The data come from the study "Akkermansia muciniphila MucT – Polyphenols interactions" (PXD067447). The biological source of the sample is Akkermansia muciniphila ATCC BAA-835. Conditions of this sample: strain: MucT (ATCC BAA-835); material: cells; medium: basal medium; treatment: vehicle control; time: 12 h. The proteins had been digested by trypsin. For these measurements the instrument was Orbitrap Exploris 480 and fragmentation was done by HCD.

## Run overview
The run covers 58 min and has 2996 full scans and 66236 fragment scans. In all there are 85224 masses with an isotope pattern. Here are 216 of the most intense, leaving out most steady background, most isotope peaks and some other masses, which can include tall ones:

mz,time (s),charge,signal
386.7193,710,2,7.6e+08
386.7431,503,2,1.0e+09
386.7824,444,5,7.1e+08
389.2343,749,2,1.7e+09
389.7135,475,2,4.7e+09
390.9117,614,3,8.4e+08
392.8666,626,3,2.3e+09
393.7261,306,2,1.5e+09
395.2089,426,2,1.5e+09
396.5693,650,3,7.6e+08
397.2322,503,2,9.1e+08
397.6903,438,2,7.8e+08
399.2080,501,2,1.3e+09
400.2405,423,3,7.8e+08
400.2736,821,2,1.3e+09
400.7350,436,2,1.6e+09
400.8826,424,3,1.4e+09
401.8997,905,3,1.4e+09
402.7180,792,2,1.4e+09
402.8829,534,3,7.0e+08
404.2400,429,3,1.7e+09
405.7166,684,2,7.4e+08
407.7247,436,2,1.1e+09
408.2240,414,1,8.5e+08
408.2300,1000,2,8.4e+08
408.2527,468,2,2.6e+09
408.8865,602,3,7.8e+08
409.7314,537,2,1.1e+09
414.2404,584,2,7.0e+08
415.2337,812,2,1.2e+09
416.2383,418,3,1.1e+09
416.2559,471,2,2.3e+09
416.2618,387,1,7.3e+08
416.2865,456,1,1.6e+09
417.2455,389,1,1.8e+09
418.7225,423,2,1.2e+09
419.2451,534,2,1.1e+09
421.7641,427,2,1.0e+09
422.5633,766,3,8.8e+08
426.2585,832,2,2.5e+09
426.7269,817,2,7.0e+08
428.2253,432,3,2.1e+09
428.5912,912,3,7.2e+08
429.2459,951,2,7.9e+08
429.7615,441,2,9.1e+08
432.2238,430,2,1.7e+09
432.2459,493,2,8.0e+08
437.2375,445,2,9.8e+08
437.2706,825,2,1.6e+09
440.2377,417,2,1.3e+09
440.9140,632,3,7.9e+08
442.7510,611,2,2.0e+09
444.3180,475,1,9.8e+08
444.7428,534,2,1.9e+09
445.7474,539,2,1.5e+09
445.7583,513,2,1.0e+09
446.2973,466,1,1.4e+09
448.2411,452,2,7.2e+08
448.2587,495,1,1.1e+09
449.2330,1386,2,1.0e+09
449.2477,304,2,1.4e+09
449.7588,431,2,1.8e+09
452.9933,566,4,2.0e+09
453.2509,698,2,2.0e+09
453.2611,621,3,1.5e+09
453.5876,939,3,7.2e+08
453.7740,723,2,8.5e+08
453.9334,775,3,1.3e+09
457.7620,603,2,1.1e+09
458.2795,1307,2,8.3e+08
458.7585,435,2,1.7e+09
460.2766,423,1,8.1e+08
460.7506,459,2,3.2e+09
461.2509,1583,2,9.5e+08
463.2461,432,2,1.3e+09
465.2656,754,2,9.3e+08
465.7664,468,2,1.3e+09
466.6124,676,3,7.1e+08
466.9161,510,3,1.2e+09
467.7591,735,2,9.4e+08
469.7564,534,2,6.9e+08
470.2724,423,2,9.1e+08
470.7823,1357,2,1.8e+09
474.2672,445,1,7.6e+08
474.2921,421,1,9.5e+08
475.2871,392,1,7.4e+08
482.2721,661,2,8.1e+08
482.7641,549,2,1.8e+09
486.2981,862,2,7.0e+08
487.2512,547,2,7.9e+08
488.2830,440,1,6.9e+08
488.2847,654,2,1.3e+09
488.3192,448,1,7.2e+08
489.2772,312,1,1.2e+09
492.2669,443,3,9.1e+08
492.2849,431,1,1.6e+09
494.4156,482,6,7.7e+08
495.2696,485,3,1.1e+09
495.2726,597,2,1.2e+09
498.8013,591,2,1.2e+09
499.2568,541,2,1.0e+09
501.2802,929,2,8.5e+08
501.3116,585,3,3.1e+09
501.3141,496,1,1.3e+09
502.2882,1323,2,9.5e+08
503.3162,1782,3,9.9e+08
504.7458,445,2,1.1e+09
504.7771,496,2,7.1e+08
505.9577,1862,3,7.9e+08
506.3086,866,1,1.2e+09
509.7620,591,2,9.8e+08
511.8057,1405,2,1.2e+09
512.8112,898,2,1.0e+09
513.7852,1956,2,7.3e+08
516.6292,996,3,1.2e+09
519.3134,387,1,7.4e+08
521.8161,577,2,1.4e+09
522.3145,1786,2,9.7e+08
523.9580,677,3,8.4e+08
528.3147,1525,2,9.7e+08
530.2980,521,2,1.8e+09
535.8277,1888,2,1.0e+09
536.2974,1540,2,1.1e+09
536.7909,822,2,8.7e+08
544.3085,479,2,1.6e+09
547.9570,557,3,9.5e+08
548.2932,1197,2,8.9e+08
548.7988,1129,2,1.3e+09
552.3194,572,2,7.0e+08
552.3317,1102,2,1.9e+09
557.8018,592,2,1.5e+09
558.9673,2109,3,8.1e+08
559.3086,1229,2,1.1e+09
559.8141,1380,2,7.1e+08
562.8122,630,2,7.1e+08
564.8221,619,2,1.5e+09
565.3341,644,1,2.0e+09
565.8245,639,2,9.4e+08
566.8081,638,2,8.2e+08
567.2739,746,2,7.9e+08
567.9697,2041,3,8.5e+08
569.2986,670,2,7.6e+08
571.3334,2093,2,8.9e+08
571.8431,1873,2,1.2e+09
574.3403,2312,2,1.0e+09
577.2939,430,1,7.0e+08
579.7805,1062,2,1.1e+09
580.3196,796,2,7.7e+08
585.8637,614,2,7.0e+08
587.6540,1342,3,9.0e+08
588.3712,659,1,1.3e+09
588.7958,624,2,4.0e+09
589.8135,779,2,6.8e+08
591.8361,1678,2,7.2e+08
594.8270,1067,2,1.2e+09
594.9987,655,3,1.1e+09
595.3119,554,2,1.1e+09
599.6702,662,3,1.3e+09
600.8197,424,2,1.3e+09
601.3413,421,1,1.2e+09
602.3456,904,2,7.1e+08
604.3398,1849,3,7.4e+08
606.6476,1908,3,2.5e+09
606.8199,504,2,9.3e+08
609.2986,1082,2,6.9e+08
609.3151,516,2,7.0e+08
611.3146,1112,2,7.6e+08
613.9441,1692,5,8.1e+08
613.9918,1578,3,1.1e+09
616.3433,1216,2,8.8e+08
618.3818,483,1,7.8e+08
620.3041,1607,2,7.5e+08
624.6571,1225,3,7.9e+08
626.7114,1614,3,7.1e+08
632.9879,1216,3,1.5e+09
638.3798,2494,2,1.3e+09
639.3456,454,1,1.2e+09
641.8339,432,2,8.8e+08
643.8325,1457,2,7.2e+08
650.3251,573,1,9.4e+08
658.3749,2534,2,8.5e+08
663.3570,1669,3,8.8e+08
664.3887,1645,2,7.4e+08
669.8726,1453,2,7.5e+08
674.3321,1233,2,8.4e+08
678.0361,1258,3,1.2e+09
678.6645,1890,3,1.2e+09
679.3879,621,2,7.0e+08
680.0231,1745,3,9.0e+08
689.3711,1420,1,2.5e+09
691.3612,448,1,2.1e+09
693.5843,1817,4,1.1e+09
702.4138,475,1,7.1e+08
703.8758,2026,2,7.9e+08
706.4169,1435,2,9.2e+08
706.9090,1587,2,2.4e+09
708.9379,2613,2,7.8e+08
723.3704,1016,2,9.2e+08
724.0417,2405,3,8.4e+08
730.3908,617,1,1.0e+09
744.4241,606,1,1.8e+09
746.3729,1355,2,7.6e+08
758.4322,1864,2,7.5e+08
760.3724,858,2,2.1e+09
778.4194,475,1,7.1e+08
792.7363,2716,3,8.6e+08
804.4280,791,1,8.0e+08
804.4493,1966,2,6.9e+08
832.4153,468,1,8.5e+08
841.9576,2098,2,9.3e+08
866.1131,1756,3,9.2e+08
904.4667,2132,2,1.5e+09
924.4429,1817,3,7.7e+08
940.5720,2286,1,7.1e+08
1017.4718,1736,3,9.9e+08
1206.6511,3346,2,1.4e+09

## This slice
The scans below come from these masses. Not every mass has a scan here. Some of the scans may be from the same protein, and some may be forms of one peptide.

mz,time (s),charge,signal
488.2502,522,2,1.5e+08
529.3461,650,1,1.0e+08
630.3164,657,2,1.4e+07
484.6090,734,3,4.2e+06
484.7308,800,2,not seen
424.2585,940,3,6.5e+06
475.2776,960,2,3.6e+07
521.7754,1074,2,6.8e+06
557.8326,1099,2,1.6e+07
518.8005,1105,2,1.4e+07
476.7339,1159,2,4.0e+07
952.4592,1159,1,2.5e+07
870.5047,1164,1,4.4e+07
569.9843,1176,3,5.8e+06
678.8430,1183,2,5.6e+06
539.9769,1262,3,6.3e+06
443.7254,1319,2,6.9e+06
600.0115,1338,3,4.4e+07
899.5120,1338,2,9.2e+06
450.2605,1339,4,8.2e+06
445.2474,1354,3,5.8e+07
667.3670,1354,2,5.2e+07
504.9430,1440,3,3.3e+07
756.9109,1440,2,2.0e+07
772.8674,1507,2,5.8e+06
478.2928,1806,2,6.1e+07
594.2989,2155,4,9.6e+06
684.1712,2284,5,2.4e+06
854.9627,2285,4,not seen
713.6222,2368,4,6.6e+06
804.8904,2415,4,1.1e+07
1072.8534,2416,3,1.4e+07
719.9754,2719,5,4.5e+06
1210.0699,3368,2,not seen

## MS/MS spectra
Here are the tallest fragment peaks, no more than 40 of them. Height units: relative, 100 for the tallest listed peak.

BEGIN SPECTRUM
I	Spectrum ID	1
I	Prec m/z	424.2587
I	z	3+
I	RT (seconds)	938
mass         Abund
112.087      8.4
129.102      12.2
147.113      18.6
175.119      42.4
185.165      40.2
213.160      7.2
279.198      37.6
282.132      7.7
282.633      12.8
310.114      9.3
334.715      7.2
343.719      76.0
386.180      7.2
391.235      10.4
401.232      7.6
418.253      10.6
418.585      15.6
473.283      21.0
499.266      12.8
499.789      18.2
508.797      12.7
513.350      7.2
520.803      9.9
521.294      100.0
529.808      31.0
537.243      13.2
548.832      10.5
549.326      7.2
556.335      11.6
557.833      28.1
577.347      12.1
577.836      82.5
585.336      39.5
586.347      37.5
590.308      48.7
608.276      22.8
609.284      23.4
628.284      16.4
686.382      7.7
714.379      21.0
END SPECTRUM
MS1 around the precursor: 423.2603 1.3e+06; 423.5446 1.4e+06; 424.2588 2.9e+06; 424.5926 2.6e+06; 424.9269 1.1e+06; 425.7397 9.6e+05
Ions assigned:
m/z 175.119: y1
m/z 279.198: y4++
m/z 343.719: y5++
m/z 401.232: y6++
m/z 529.808: y8++
m/z 586.347: y9++
m/z 391.235: y9+++
m/z 213.160: b2
m/z 585.336: b5
m/z 714.379: b6
m/z 548.832: b9++
m/z 334.715: y5-H2O++
m/z 520.803: y8-H2O++
m/z 521.294: y8-NH3++
m/z 577.347: y9-H2O++
m/z 577.836: y9-NH3++
m/z 185.165: a2
m/z 686.382: a6
m/z 418.253: precursor-H2O+++
m/z 418.585: precursor-NH3+++
m/z 112.087: immonium R-NH3
Assignment: VITRDELLRR, 0.99

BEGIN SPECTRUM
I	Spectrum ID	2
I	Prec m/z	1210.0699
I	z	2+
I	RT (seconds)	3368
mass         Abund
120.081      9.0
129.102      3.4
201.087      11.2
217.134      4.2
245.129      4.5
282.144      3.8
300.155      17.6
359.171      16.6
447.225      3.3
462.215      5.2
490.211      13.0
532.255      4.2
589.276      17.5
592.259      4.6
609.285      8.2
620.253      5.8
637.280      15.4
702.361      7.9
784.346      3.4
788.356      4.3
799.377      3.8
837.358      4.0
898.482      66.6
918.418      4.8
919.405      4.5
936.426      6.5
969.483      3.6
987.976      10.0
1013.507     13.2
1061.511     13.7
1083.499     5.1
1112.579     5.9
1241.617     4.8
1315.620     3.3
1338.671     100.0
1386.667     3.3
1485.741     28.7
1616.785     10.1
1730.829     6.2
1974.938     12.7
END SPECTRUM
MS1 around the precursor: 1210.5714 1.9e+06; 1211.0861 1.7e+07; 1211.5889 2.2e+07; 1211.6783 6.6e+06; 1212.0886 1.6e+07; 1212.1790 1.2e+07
Ions assigned:
m/z 799.377: y7
m/z 969.483: y9
m/z 1315.620: y12
m/z 1386.667: y13
m/z 245.129: y2-NH3
m/z 282.144: b3-NH3
m/z 120.081: immonium F
Assignment: ANLSLEEFEASMQGIFSTCVSR, 0.60

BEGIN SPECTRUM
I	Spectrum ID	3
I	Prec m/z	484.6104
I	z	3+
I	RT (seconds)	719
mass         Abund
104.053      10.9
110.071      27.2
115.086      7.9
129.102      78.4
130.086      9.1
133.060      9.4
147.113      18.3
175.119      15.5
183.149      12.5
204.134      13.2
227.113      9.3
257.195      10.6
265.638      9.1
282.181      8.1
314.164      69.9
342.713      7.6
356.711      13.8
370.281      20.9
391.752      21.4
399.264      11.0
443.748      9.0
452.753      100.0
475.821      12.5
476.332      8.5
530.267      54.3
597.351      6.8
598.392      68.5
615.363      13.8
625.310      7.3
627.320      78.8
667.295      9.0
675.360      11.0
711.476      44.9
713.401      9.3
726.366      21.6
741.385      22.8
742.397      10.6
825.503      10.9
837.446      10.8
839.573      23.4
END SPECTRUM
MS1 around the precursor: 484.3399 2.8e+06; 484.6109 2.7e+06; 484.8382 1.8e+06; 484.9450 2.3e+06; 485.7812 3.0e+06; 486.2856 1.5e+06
Ions assigned:
m/z 175.119: y1
m/z 530.267: y5
m/z 265.638: y5++
m/z 627.320: y6
m/z 314.164: y6++
m/z 615.363: b5
m/z 356.711: b6++
m/z 825.503: b7
m/z 597.351: b5-H2O
m/z 104.053: immonium M
Assignment: MKNKIPIPPNGSR, 0.90

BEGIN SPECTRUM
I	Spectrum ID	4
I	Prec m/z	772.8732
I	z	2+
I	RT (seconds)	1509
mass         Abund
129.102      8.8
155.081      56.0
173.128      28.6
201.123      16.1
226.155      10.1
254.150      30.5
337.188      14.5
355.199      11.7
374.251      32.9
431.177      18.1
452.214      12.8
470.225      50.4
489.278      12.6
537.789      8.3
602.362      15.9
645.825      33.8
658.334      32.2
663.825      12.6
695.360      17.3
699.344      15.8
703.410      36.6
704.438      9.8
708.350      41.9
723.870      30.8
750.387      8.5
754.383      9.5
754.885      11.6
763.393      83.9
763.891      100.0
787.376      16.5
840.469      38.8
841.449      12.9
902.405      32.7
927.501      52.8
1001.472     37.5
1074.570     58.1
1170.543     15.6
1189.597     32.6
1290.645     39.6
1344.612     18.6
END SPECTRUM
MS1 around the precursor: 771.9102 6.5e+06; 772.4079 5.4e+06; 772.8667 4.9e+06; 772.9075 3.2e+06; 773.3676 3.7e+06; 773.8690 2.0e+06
Ions assigned:
m/z 658.334: y6
m/z 787.376: y7
m/z 902.405: y8
m/z 1001.472: y9
m/z 1344.612: y12
m/z 201.123: b2
m/z 431.177: b4
m/z 173.128: a2
Assignment: TVDDIVDEPGMTPR, 0.90

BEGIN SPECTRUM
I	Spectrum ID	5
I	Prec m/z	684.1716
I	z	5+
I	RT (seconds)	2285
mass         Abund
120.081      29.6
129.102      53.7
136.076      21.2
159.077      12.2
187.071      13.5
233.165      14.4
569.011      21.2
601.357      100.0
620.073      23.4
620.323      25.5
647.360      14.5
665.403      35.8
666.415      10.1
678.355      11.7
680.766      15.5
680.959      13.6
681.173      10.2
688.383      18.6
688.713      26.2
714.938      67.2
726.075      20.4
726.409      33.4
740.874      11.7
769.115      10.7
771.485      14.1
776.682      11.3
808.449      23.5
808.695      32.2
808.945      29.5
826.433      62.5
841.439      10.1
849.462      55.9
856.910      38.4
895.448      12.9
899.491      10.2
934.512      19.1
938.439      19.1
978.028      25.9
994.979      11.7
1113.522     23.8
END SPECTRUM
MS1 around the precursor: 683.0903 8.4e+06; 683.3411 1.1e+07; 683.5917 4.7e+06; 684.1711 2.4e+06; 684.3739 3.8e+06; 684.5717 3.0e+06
Ions assigned:
m/z 665.403: y11++
m/z 714.938: y12++
m/z 771.485: y13++
m/z 569.011: y14+++
m/z 688.383: y18+++
m/z 726.075: y19+++
m/z 187.071: b2
m/z 1113.522: b10
m/z 856.910: b16++
m/z 938.439: b17++
m/z 994.979: b18++
m/z 159.077: a2
m/z 680.766: precursor-NH3^5
m/z 120.081: immonium F
m/z 136.076: immonium Y
m/z 688.713: y18+++ isotope
m/z 726.409: y19+++ isotope
Assignment: GEEEDRVQGLKLGADDYIVKPFSIRELLAR, 0.85

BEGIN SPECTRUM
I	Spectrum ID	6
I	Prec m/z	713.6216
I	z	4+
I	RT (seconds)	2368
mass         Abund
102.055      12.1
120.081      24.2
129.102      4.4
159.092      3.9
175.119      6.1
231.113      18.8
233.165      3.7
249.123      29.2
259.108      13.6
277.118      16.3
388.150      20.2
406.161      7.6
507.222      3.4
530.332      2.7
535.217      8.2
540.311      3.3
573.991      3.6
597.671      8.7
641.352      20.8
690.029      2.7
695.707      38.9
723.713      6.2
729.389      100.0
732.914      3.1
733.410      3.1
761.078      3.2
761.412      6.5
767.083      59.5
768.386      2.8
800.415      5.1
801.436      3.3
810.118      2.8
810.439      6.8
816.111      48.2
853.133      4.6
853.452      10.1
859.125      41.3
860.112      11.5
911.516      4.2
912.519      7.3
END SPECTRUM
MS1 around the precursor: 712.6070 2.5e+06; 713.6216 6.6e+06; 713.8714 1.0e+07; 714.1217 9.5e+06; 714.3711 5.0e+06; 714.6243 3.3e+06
Ions assigned:
m/z 175.119: y1
m/z 530.332: y4
m/z 540.311: y13+++
m/z 573.991: y14+++
m/z 597.671: y15+++
m/z 641.352: y16+++
m/z 695.707: y17+++
m/z 729.389: y18+++
m/z 767.083: y19+++
m/z 816.111: y20+++
m/z 859.125: y21+++
m/z 277.118: b2
m/z 406.161: b3
m/z 732.914: y12-NH3++
m/z 259.108: b2-H2O
m/z 388.150: b3-H2O
m/z 535.217: b4-H2O
m/z 102.055: a1
m/z 249.123: a2
m/z 120.081: immonium F
m/z 733.410: y12-NH3++ isotope
Assignment: EFEFLTYMATHPNRVITRDELLR, 0.99

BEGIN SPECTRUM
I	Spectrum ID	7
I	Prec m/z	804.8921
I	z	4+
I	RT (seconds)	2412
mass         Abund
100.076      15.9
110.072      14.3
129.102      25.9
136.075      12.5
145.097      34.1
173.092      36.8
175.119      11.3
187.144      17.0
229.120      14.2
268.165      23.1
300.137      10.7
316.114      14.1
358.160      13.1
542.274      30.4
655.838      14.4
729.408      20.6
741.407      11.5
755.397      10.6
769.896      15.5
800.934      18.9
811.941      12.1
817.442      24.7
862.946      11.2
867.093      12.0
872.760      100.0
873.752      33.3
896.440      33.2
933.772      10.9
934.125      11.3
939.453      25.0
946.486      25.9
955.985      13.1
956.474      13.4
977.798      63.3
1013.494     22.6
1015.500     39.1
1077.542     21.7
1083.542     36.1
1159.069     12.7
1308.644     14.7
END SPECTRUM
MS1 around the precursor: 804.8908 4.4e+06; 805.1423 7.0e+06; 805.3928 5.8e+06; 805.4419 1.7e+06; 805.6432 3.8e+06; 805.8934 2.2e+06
Ions assigned:
m/z 175.119: y1
m/z 817.442: y7
m/z 946.486: y8
m/z 1083.542: y9
m/z 542.274: y9++
m/z 655.838: y11++
m/z 769.896: y13++
m/z 862.946: y15++
m/z 955.985: y17++
m/z 1013.494: y18++
m/z 1077.542: y19++
m/z 1159.069: y20++
m/z 1308.644: y23++
m/z 872.760: y23+++
m/z 939.453: y25+++
m/z 977.798: y26+++
m/z 1015.500: y27+++
m/z 173.092: b2
m/z 896.440: b17++
m/z 268.165: b3-H2O
m/z 145.097: a2
m/z 229.120: internal LD
m/z 300.137: internal APM
m/z 316.114: internal DEA
m/z 358.160: internal LDE
m/z 110.072: immonium H
m/z 136.075: immonium Y
Assignment: ATLDEAPMAYKDGESVLDNIHETAEIVER, 0.99

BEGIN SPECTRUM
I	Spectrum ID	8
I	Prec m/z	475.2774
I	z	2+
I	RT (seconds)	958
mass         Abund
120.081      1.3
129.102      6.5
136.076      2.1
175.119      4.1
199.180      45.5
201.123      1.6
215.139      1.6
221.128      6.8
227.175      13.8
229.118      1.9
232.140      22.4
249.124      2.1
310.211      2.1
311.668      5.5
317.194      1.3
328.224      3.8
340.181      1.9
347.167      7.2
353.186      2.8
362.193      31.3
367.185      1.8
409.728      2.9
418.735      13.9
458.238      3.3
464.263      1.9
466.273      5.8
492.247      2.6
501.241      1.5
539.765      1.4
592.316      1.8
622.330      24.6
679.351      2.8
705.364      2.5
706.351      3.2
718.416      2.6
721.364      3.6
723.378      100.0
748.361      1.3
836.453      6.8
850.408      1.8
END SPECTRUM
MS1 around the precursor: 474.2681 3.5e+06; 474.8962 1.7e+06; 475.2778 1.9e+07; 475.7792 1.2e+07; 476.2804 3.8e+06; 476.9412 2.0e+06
Ions assigned:
m/z 175.119: y1
m/z 232.140: y2
m/z 347.167: y3
m/z 622.330: y5
m/z 311.668: y5++
m/z 723.378: y6
m/z 362.193: y6++
m/z 418.735: y7++
m/z 227.175: b2
m/z 328.224: b3
m/z 718.416: b6
m/z 458.238: y4-NH3
m/z 705.364: y6-H2O
m/z 706.351: y6-NH3
m/z 353.186: y6-H2O++
m/z 409.728: y7-H2O++
m/z 310.211: b3-H2O
m/z 199.180: a2
m/z 466.273: precursor-H2O++
m/z 215.139: internal IT
m/z 221.128: internal TF-CO
m/z 249.124: internal TF
m/z 492.247: internal TFKD
m/z 120.081: immonium F
Assignment: LITFKDGR, 0.99

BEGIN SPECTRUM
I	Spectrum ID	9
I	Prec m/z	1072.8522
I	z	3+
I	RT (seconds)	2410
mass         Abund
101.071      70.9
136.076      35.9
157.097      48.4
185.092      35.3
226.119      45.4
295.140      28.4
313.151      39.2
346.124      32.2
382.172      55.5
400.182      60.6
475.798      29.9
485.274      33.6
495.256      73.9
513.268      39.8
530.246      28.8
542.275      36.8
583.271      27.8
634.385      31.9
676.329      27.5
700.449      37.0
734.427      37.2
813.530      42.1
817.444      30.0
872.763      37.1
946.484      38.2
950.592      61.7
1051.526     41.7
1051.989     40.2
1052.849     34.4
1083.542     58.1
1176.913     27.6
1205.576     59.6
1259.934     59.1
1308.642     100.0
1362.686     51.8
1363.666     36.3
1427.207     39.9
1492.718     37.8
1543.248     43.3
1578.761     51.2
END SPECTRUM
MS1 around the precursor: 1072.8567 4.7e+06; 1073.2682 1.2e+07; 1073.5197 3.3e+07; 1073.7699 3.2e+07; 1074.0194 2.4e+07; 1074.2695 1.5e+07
Same neutral mass as scan 7, at another charge and at about the same time. Recurring here: scan 7's y7, y8, y9, y9++ and y23++.
Ions assigned:
m/z 817.444: y7
m/z 946.484: y8
m/z 1083.542: y9
m/z 542.275: y9++
m/z 1308.642: y23++
m/z 530.246: b5
m/z 583.271: b6-H2O
m/z 136.076: immonium Y
Assignment: ATLDEAPMAYKDGESVLDNIHETAEIVER, 0.60
Probable second peptide in the scan: SPQSLYSEEIATMEGGHEELYNQNDAEGFIHLNGLRLK (4+, m/z 1073.27): b2 185.092, b3 313.151, b4 400.182, b5 513.268, b6 676.329, y6 700.449, y7 813.530, y8 950.592, b11 1205.576

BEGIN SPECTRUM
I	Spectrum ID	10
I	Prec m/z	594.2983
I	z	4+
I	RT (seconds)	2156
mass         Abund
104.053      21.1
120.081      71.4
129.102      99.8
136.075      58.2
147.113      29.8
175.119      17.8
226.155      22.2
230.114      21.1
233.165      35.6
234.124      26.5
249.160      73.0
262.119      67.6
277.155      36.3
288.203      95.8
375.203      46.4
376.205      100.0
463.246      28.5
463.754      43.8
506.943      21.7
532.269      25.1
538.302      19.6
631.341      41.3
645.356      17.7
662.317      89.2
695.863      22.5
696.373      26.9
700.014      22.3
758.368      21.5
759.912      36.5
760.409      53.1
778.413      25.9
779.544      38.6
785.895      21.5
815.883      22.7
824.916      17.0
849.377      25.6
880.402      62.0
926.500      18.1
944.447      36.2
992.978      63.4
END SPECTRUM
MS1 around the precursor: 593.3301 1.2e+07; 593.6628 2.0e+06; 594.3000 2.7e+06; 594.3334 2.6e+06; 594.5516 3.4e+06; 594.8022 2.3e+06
Ions assigned:
m/z 175.119: y1
m/z 288.203: y2
m/z 532.269: y4
m/z 645.356: y5
m/z 758.368: y12++
m/z 815.883: y13++
m/z 880.402: y14++
m/z 944.447: y15++
m/z 992.978: y16++
m/z 662.317: y16+++
m/z 700.014: y17+++
m/z 277.155: b2
m/z 249.160: a2
m/z 226.155: internal PK
m/z 104.053: immonium M
m/z 120.081: immonium F
m/z 136.075: immonium Y
Assignment: IYLPKEDMDRFGYTLEDLR, 0.99

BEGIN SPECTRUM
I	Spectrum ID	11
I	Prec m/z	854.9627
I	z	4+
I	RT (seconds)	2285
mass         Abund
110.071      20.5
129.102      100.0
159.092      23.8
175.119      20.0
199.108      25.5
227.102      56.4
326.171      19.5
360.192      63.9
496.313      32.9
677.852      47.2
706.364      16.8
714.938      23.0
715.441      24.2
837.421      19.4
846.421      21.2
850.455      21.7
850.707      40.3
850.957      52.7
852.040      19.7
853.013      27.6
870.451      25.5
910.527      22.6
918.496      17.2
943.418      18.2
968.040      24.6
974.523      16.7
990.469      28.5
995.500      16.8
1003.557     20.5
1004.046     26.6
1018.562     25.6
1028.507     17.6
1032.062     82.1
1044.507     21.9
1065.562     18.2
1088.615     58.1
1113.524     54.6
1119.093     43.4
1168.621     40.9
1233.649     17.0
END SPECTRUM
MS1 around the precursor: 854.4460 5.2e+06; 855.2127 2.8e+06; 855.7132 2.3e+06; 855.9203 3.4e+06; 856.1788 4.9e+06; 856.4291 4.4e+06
Ions assigned:
m/z 175.119: y1
m/z 714.938: y12++
m/z 853.013: y14++
m/z 910.527: y15++
m/z 968.040: y16++
m/z 1003.557: y17++
m/z 1032.062: y18++
m/z 1088.615: y19++
m/z 943.418: b8
m/z 1113.524: b10
m/z 677.852: b12++
m/z 706.364: b13++
m/z 1044.507: b19++
m/z 850.455: precursor-H2O++++
m/z 850.707: precursor-NH3++++
m/z 715.441: y12++ isotope
m/z 850.957: precursor-NH3++++ isotope
Assignment: GEEEDRVQGLKLGADDYIVKPFSIRELLAR, 0.90

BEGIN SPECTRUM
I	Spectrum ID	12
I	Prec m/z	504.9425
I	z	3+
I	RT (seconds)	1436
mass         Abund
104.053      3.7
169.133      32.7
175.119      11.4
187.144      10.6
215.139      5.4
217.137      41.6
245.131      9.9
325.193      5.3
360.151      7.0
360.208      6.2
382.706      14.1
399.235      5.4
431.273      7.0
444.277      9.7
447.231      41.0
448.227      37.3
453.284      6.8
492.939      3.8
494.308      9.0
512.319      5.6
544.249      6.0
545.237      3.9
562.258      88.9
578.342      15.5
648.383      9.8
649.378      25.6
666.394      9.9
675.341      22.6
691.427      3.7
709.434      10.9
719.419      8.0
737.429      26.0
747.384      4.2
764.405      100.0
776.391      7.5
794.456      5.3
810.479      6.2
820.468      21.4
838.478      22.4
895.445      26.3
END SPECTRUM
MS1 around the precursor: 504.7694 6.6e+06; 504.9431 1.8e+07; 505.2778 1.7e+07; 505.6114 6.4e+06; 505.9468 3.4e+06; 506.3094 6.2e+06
Ions assigned:
m/z 175.119: y1
m/z 447.231: y4
m/z 562.258: y5
m/z 675.341: y6
m/z 776.391: y7
m/z 399.235: b3
m/z 512.319: b4
m/z 666.394: b6
m/z 737.429: b7
m/z 838.478: b8
m/z 544.249: y5-H2O
m/z 545.237: y5-NH3
m/z 494.308: b4-H2O
m/z 648.383: b6-H2O
m/z 719.419: b7-H2O
m/z 820.468: b8-H2O
m/z 215.139: a2
m/z 709.434: a7
m/z 810.479: a8
Assignment: EIRIPGATLDSANR, 0.99

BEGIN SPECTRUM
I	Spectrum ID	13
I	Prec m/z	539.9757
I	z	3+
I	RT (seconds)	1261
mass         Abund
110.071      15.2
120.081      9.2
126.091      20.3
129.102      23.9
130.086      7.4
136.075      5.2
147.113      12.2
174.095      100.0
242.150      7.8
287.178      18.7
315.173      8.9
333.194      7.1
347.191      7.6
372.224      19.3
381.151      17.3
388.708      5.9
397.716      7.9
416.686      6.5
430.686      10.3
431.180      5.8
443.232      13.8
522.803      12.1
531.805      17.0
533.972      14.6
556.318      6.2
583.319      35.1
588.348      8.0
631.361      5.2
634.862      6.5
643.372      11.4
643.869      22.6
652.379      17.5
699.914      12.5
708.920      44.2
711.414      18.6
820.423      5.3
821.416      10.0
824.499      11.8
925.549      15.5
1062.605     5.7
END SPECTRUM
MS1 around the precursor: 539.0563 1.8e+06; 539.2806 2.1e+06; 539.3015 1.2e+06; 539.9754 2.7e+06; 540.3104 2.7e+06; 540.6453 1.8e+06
Ions assigned: no ion series assigned
Assignment: not identified

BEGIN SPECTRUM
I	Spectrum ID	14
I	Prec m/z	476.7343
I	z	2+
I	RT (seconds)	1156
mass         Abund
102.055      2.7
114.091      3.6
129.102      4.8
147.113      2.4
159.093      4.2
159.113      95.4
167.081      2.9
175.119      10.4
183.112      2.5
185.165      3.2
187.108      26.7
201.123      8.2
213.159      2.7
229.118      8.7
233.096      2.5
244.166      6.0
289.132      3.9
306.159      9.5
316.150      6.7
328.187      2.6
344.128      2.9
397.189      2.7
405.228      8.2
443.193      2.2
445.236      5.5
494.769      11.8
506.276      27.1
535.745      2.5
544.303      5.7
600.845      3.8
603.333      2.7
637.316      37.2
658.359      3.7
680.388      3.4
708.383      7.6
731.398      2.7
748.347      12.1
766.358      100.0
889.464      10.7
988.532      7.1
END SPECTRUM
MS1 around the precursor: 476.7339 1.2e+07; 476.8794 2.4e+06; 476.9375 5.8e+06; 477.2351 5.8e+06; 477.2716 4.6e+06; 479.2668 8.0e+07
Ions assigned:
m/z 175.119: y1
m/z 306.159: y2
m/z 405.228: y3
m/z 506.276: y4
m/z 637.316: y5
m/z 766.358: y6
m/z 187.108: b2
m/z 316.150: b3
m/z 289.132: y2-NH3
m/z 748.347: y6-H2O
m/z 159.113: a2
m/z 183.112: internal TV-H2O
m/z 201.123: internal TV
m/z 233.096: internal MT
m/z 102.055: immonium E
Assignment: SVEMTVMR, 0.99
Probable second peptide in the scan: LDLVVGTQKYHR (3+, m/z 476.94): b2 229.118, y4 603.333, y5 731.398, y7 889.464, y8 988.532

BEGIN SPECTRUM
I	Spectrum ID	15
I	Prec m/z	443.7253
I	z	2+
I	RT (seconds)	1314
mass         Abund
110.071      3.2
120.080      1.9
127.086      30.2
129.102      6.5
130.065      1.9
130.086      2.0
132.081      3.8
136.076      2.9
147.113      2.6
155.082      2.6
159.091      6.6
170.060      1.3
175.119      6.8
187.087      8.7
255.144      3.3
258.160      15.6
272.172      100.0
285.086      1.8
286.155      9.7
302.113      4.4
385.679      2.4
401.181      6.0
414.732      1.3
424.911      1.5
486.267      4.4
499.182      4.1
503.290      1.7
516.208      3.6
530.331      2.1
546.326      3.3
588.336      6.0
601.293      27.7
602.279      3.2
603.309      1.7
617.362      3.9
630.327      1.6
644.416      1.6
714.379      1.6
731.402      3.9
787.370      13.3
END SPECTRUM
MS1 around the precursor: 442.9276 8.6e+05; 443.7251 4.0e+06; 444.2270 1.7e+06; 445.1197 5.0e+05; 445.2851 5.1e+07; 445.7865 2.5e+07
Ions assigned:
m/z 175.119: y1
m/z 272.172: y2
m/z 486.267: y4
m/z 601.293: y5
m/z 787.370: y6
m/z 286.155: b2
m/z 401.181: b3
m/z 255.144: y2-NH3
m/z 385.679: y6-NH3++
m/z 258.160: a2
m/z 302.113: internal WD
m/z 516.208: internal WDVD
m/z 159.091: immonium W
Assignment: VWDVDPR, 0.99

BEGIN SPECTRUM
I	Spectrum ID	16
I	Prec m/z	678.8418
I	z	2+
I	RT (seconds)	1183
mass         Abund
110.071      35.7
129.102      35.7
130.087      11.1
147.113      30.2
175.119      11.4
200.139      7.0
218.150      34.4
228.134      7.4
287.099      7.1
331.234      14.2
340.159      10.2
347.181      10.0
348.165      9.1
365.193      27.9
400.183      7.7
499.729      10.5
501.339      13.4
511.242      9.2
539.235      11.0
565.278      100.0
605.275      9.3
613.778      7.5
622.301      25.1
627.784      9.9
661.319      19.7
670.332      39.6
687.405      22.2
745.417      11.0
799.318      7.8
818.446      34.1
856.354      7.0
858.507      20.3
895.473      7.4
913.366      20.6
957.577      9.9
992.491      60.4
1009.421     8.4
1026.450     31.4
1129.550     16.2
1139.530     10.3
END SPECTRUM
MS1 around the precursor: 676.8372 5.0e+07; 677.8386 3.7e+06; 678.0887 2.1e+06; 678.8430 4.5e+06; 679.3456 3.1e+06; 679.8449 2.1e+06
Ions assigned: no ion series assigned
Assignment: unassigned

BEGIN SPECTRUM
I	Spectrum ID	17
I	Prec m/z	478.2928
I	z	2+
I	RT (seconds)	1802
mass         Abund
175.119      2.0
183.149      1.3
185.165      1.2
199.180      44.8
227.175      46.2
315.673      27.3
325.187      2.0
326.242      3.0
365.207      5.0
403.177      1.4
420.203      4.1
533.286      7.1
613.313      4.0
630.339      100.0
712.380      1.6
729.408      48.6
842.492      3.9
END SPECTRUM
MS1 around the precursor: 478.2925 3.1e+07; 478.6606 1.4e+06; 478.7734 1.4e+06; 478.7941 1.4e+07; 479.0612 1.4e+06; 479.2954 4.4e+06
Ions assigned:
m/z 175.119: y1
m/z 420.203: y3
m/z 533.286: y4
m/z 630.339: y5
m/z 315.673: y5++
m/z 729.408: y6
m/z 365.207: y6++
m/z 842.492: y7
m/z 227.175: b2
m/z 326.242: b3
m/z 403.177: y3-NH3
m/z 613.313: y5-NH3
m/z 712.380: y6-NH3
m/z 199.180: a2
m/z 325.187: internal PLN
Assignment: LIVPLNMR, 0.99

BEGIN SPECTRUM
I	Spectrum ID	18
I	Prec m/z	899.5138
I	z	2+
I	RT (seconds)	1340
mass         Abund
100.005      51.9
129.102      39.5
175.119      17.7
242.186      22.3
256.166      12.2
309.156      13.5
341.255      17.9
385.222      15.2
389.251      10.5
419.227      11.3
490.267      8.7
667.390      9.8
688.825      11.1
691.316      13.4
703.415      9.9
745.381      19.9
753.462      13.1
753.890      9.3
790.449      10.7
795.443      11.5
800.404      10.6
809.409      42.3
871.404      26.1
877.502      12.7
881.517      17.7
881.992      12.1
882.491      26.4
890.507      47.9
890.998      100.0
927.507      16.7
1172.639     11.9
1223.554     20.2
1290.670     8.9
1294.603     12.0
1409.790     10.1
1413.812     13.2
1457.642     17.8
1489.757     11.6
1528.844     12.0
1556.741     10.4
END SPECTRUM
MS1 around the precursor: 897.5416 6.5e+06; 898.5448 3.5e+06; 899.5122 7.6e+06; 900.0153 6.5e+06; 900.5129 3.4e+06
Ions assigned:
m/z 175.119: y1
m/z 389.251: y3
m/z 1172.639: y12
m/z 1413.812: y14
m/z 1528.844: y15
m/z 385.222: b3
m/z 1409.790: b14
m/z 890.507: precursor-H2O++
m/z 890.998: precursor-NH3++
Assignment: LRDKLGAASASPLETLR, 0.90

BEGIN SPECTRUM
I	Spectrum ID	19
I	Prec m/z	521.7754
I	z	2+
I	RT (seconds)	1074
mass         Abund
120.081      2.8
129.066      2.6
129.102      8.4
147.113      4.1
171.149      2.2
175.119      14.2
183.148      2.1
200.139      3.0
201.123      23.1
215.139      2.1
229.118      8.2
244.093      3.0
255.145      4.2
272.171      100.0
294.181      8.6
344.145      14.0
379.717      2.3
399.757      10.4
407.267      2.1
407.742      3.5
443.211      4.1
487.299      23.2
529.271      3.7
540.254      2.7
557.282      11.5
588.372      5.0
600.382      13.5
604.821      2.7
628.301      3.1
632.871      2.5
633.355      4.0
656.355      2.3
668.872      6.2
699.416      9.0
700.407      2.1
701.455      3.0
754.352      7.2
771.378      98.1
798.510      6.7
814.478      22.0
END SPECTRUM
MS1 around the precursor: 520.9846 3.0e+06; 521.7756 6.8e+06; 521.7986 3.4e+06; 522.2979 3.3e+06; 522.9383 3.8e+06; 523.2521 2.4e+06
Against scan 15, this peptide measures about 156.10 Da heavier. Shared peaks include that scan's y1 and y2. Shifted by that mass: that scan's b3 to 557.282 (b4 here).
Ions assigned:
m/z 175.119: y1
m/z 272.171: y2
m/z 557.282: b4
m/z 656.355: b5
m/z 771.378: b6
m/z 255.145: y2-NH3
m/z 540.254: b4-NH3
m/z 754.352: b6-NH3
Assignment: RVWDVDPR, 0.98

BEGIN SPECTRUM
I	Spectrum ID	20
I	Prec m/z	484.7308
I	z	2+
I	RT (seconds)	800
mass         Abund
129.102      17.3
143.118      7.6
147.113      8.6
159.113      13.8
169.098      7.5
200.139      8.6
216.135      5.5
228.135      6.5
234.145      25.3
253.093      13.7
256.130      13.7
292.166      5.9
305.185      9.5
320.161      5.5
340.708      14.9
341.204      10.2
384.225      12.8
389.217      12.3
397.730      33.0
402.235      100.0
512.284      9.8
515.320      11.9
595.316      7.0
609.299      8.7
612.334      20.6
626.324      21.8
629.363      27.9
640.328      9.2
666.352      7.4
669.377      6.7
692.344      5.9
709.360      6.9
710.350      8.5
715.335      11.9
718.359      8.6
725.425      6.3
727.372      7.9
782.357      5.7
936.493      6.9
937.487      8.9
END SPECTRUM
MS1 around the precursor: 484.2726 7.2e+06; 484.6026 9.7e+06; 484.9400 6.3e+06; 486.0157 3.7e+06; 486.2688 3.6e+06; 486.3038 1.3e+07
Ions assigned:
m/z 782.357: y6
m/z 718.359: y6-CH4SO
m/z 169.098: b2-H2O
m/z 159.113: a2
Assignment: SVEM(ox)TVMR, 0.35; SVEMTVM(ox)R, 0.25

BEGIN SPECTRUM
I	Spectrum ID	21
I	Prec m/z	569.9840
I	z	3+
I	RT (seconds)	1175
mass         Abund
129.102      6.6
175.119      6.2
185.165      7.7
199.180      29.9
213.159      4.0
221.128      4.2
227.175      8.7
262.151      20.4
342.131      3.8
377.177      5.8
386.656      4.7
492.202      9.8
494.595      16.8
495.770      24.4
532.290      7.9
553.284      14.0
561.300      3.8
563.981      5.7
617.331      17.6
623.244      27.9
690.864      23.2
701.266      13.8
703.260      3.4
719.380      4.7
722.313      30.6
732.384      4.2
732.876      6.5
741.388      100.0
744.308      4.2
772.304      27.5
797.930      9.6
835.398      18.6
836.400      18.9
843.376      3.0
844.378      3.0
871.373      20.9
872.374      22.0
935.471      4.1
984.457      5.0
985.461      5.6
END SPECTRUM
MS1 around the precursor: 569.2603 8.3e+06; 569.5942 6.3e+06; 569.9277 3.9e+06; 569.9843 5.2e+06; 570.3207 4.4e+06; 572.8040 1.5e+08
Compared with scan 8, this peptide measures about 758.39 Da heavier. The peaks in common include scan 8's b2 and y1. Moved by the same mass, divided by the ion's charge: scan 8's y5++ to 690.864 (y12++ here), y6++ to 741.388 (y13++ here), y7++ to 797.930 (y14++ here).
Ions assigned:
m/z 175.119: y1
m/z 495.770: y9++
m/z 553.284: y10++
m/z 617.331: y11++
m/z 690.864: y12++
m/z 741.388: y13++
m/z 494.595: y13+++
m/z 797.930: y14++
m/z 532.290: y14+++
m/z 227.175: b2
m/z 732.384: y13-H2O++
m/z 732.876: y13-NH3++
m/z 199.180: a2
m/z 563.981: precursor-H2O+++
Assignment: LITFKDGRETSLTAR, 0.99
Probable second peptide in the scan: HGSMSGSGAVIVMDDSR (3+, m/z 569.26): y2 262.151, y3 377.177, y4 492.202, y5 623.244, b8 701.266, y6 722.313, b9 772.304, y7 835.398, b10 871.373, b11 984.457

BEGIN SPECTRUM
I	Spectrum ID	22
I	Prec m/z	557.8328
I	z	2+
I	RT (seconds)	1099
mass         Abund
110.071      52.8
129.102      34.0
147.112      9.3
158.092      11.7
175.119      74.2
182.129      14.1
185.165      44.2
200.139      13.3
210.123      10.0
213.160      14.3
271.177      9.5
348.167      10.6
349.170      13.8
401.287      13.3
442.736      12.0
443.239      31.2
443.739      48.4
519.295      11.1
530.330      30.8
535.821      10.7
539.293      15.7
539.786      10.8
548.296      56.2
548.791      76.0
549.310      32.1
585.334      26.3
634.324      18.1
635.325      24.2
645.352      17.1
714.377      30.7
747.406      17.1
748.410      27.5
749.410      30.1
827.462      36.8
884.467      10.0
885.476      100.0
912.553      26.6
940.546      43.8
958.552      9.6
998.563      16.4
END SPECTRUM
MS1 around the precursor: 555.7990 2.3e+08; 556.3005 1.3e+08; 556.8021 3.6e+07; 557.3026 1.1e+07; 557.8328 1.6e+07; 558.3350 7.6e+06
Compared with scan 1, the neutral mass is about 156.10 Da lighter. Recurring here: scan 1's b2, b5, b6 and y1.
Ions assigned:
m/z 175.119: y1
m/z 401.287: y3
m/z 530.330: y4
m/z 645.352: y5
m/z 213.160: b2
m/z 585.334: b5
m/z 714.377: b6
m/z 827.462: b7
m/z 940.546: b8
m/z 158.092: y1-NH3
m/z 271.177: y2-NH3
m/z 885.476: y7-NH3
m/z 443.239: y7-NH3++
m/z 998.563: y8-NH3
m/z 185.165: a2
m/z 912.553: a8
Assignment: VITRDELLR, 0.99

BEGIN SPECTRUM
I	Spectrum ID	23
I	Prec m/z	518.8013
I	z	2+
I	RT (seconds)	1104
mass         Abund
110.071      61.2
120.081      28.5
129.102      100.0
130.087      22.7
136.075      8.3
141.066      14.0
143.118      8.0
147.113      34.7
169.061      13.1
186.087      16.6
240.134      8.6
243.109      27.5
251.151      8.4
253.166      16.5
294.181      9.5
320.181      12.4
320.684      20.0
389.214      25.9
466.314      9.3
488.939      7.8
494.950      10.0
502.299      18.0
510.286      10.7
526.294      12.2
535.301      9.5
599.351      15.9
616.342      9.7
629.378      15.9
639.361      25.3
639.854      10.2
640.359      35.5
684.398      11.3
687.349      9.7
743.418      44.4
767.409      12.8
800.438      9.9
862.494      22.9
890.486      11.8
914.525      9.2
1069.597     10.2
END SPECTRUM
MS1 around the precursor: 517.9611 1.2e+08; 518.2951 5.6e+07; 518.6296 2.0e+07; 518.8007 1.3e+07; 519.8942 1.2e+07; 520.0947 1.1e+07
Ions assigned:
m/z 147.113: y1
m/z 294.181: y2
m/z 767.409: y6
m/z 466.314: b4
m/z 629.378: b5
m/z 743.418: b6
m/z 890.486: b7
m/z 129.102: y1-H2O
m/z 130.087: y1-NH3
m/z 253.166: b2-NH3
m/z 862.494: a7
m/z 510.286: precursor-NH3++
m/z 120.081: immonium F
m/z 136.075: immonium Y
Assignment: IRPVYNFK, 0.99
Probable second peptide in the scan: ANGLKSDLIHINQK (3+, m/z 517.63): b2 186.087, b3 243.109, y3 389.214, y4 502.299, y5 639.361

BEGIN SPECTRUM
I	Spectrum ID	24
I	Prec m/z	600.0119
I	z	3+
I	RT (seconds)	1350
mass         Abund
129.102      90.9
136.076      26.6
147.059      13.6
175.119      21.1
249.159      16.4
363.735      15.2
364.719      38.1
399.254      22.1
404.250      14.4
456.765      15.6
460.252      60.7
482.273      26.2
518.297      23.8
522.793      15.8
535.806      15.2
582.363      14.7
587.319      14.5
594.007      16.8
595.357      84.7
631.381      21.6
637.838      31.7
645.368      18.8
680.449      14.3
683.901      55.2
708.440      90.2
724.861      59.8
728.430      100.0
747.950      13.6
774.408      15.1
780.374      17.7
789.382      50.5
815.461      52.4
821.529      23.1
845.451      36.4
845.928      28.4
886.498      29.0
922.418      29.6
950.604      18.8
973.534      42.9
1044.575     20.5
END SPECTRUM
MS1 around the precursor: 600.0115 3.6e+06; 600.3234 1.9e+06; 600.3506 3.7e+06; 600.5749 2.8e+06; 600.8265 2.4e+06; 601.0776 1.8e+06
Ions assigned:
m/z 175.119: y1
m/z 518.297: y4
m/z 631.381: y5
m/z 728.430: y6
m/z 364.719: y6++
m/z 815.461: y7
m/z 886.498: y8
m/z 973.534: y9
m/z 1044.575: y10
m/z 522.793: y10++
m/z 456.765: b9++
m/z 535.806: b11++
m/z 404.250: b8-H2O++
m/z 594.007: precursor-H2O+++
Assignment: LRDKLGAASASPLETLR, 0.99

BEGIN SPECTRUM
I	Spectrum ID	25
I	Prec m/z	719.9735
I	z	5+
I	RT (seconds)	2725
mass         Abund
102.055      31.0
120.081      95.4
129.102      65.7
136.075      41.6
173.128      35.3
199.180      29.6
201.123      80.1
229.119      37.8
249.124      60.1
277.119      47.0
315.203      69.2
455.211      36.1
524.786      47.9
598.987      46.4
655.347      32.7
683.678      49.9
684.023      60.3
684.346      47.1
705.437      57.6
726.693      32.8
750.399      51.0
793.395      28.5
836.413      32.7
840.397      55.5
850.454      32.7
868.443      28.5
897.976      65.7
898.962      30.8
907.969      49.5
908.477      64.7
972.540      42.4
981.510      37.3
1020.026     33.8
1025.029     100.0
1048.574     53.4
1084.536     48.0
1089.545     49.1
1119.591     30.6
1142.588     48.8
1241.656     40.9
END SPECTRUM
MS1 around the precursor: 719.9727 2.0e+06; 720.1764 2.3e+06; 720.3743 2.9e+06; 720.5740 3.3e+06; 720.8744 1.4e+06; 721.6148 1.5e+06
Ions assigned:
m/z 972.540: y8
m/z 750.399: y12++
m/z 850.454: y14++
m/z 907.969: y15++
m/z 981.510: y16++
m/z 1025.029: y17++
m/z 683.678: y17+++
m/z 1089.545: y18++
m/z 726.693: y18+++
m/z 705.437: b6
m/z 1048.574: b9
m/z 524.786: b9++
m/z 1119.591: b10
m/z 129.102: y1-H2O
m/z 898.962: y15-H2O++
m/z 173.128: internal TV-CO
m/z 201.123: internal TV
m/z 229.119: internal LD
m/z 102.055: immonium E
m/z 120.081: immonium F
m/z 136.075: immonium Y
m/z 908.477: y15++ isotope
Assignment: VILHELLDDAADLESFDTVHNYIAEDQIIRK, 0.90
Probable second peptide in the scan: FEAQQHVPFPLDEVVWDYHLLPAK (4+, m/z 720.37): b2 277.119, y3 315.203, b7 840.397, y9 1142.588, y10 1241.656

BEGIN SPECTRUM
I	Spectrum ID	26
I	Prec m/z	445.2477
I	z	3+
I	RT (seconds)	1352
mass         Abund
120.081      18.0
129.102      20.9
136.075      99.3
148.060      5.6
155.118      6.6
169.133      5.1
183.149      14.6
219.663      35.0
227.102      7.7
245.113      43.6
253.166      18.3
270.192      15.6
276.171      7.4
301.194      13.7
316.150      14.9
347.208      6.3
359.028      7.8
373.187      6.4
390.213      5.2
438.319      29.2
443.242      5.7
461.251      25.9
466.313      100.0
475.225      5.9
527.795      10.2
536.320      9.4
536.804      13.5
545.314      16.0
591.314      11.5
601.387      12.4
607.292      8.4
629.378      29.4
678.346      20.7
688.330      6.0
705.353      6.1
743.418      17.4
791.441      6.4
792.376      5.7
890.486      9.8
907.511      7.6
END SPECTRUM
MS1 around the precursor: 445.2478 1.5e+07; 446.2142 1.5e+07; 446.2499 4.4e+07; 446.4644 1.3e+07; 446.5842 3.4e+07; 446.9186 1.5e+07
Compared with scan 23, this peptide measures about 297.13 Da heavier. Shared peaks include that scan's b4, b5, b6 and b7. Moved by the same mass: scan 23's y2 to 591.314 (y5 here).
Ions assigned:
m/z 148.060: y1
m/z 245.113: y2
m/z 316.150: y3
m/z 591.314: y5
m/z 705.353: y6
m/z 270.192: b2
m/z 466.313: b4
m/z 629.378: b5
m/z 743.418: b6
m/z 890.486: b7
m/z 545.314: b9++
m/z 227.102: y2-H2O
m/z 688.330: y6-NH3
m/z 253.166: b2-NH3
m/z 536.804: b9-NH3++
m/z 438.319: a4
m/z 276.171: internal FK
m/z 347.208: internal FKA
m/z 390.213: internal NFK
m/z 461.251: internal NFKA
m/z 120.081: immonium F
m/z 136.075: immonium Y
Assignment: IRPVYNFKAPE, 0.99

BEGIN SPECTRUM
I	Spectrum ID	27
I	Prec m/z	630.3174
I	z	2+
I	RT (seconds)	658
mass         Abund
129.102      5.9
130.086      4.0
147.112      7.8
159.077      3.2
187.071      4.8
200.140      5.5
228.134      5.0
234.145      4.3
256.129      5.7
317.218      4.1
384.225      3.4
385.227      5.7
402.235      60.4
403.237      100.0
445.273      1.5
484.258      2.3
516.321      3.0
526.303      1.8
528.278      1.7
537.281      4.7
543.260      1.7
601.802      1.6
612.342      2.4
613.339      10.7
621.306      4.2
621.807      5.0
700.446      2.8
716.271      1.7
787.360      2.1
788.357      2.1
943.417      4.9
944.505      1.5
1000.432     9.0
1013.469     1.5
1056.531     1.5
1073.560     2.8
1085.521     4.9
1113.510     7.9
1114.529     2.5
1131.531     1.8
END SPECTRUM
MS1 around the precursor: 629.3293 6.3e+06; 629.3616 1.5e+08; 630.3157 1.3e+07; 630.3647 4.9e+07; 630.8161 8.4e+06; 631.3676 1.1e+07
Ions assigned:
m/z 147.112: y1
m/z 317.218: y3
m/z 445.273: y4
m/z 700.446: y6
m/z 944.505: y8
m/z 1073.560: y9
m/z 537.281: y9++
m/z 601.802: y10++
m/z 187.071: b2
m/z 943.417: b8
m/z 1000.432: b9
m/z 1113.510: b10
m/z 129.102: y1-H2O
m/z 130.086: y1-NH3
m/z 1056.531: y9-NH3
m/z 528.278: y9-H2O++
m/z 159.077: a2
m/z 1085.521: a10
m/z 621.306: precursor-H2O++
m/z 621.807: precursor-NH3++
Assignment: GEEEDRVQGLK, 0.99

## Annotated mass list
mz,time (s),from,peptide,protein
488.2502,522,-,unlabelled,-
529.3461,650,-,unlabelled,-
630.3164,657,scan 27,GEEEDRVQGLK,"Two component transcriptional regulator, winged helix family (B2UMJ0)"
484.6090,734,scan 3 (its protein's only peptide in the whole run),MKNKIPIPPNGSR,DUF1232 domain-containing protein (B2UN85) (rests on one peptide)
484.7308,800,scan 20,SVEM(ox)TVMR (only a guess),"Two component transcriptional regulator, winged helix family (B2UMJ0), if the peptide is right"
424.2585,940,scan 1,VITRDELLRR,"Two component transcriptional regulator, winged helix family (B2UMJ0)"
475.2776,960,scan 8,LITFKDGR,"Two component transcriptional regulator, winged helix family (B2UMJ0)"
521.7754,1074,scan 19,RVWDVDPR,"Two component transcriptional regulator, winged helix family (B2UMJ0)"
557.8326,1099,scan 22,VITRDELLR,"Two component transcriptional regulator, winged helix family (B2UMJ0)"
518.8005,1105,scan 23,IRPVYNFK,3'-phosphate/5'-hydroxy nucleic acid ligase (B2UQK6)
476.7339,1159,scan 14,SVEMTVMR,"Two component transcriptional regulator, winged helix family (B2UMJ0)"
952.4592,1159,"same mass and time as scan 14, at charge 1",SVEMTVMR,"Two component transcriptional regulator, winged helix family (B2UMJ0)"
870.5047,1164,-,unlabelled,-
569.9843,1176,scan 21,LITFKDGRETSLTAR,"Two component transcriptional regulator, winged helix family (B2UMJ0)"
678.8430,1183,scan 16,unlabelled,-
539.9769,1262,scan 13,unlabelled,-
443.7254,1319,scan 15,VWDVDPR,"Two component transcriptional regulator, winged helix family (B2UMJ0)"
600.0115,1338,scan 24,LRDKLGAASASPLETLR,"Two component transcriptional regulator, winged helix family (B2UMJ0)"
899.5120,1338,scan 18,LRDKLGAASASPLETLR,"Two component transcriptional regulator, winged helix family (B2UMJ0)"
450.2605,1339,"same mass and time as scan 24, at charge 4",LRDKLGAASASPLETLR,"Two component transcriptional regulator, winged helix family (B2UMJ0)"
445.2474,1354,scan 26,IRPVYNFKAPE,3'-phosphate/5'-hydroxy nucleic acid ligase (B2UQK6)
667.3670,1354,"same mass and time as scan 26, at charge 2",IRPVYNFKAPE,3'-phosphate/5'-hydroxy nucleic acid ligase (B2UQK6)
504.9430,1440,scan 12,EIRIPGATLDSANR,"Two component transcriptional regulator, winged helix family (B2UMJ0)"
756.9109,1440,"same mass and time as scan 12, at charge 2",EIRIPGATLDSANR,"Two component transcriptional regulator, winged helix family (B2UMJ0)"
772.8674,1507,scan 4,TVDDIVDEPGMTPR,Squalene/phytoene synthase (B2UL13)
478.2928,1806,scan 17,LIVPLNMR,3'-phosphate/5'-hydroxy nucleic acid ligase (B2UQK6)
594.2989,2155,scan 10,IYLPKEDMDRFGYTLEDLR,Squalene/phytoene synthase (B2UL13)
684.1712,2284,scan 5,GEEEDRVQGLKLGADDYIVKPFSIRELLAR,"Two component transcriptional regulator, winged helix family (B2UMJ0)"
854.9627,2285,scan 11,GEEEDRVQGLKLGADDYIVKPFSIRELLAR,"Two component transcriptional regulator, winged helix family (B2UMJ0)"
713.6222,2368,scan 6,EFEFLTYMATHPNRVITRDELLR,"Two component transcriptional regulator, winged helix family (B2UMJ0)"
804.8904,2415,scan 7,ATLDEAPMAYKDGESVLDNIHETAEIVER,3'-phosphate/5'-hydroxy nucleic acid ligase (B2UQK6)
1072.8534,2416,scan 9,ATLDEAPMAYKDGESVLDNIHETAEIVER (uncertain),"3'-phosphate/5'-hydroxy nucleic acid ligase (B2UQK6), if the peptide is right"
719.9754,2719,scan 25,VILHELLDDAADLESFDTVHNYIAEDQIIRK,3'-phosphate/5'-hydroxy nucleic acid ligase (B2UQK6)
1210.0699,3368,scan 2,ANLSLEEFEASMQGIFSTCVSR (uncertain),"3'-phosphate/5'-hydroxy nucleic acid ligase (B2UQK6), if the peptide is right"

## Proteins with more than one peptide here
- Scans 1, 5, 6, 8, 11, 12, 14, 15, 18, 19, 21, 22, 24 and 27: 12 peptides of Two component transcriptional regulator, winged helix family (Amuc_1728, B2UMJ0). These scans cover residues 87-116, 133-192 and 198-222 of its 234 residues. Scan 20 may belong here too.
- Scans 4 and 10: 2 peptides of Squalene/phytoene synthase (Amuc_1464, B2UL13). These scans cover residues 39-52 and 171-189 of its 311 residues.
- Scans 7, 17, 23, 25 and 26: 5 peptides of 3'-phosphate/5'-hydroxy nucleic acid ligase (Amuc_0909, B2UQK6). These scans cover residues 229-259, 270-277 and 332-371 of its 371 residues. Scans 2 and 9 may belong here too.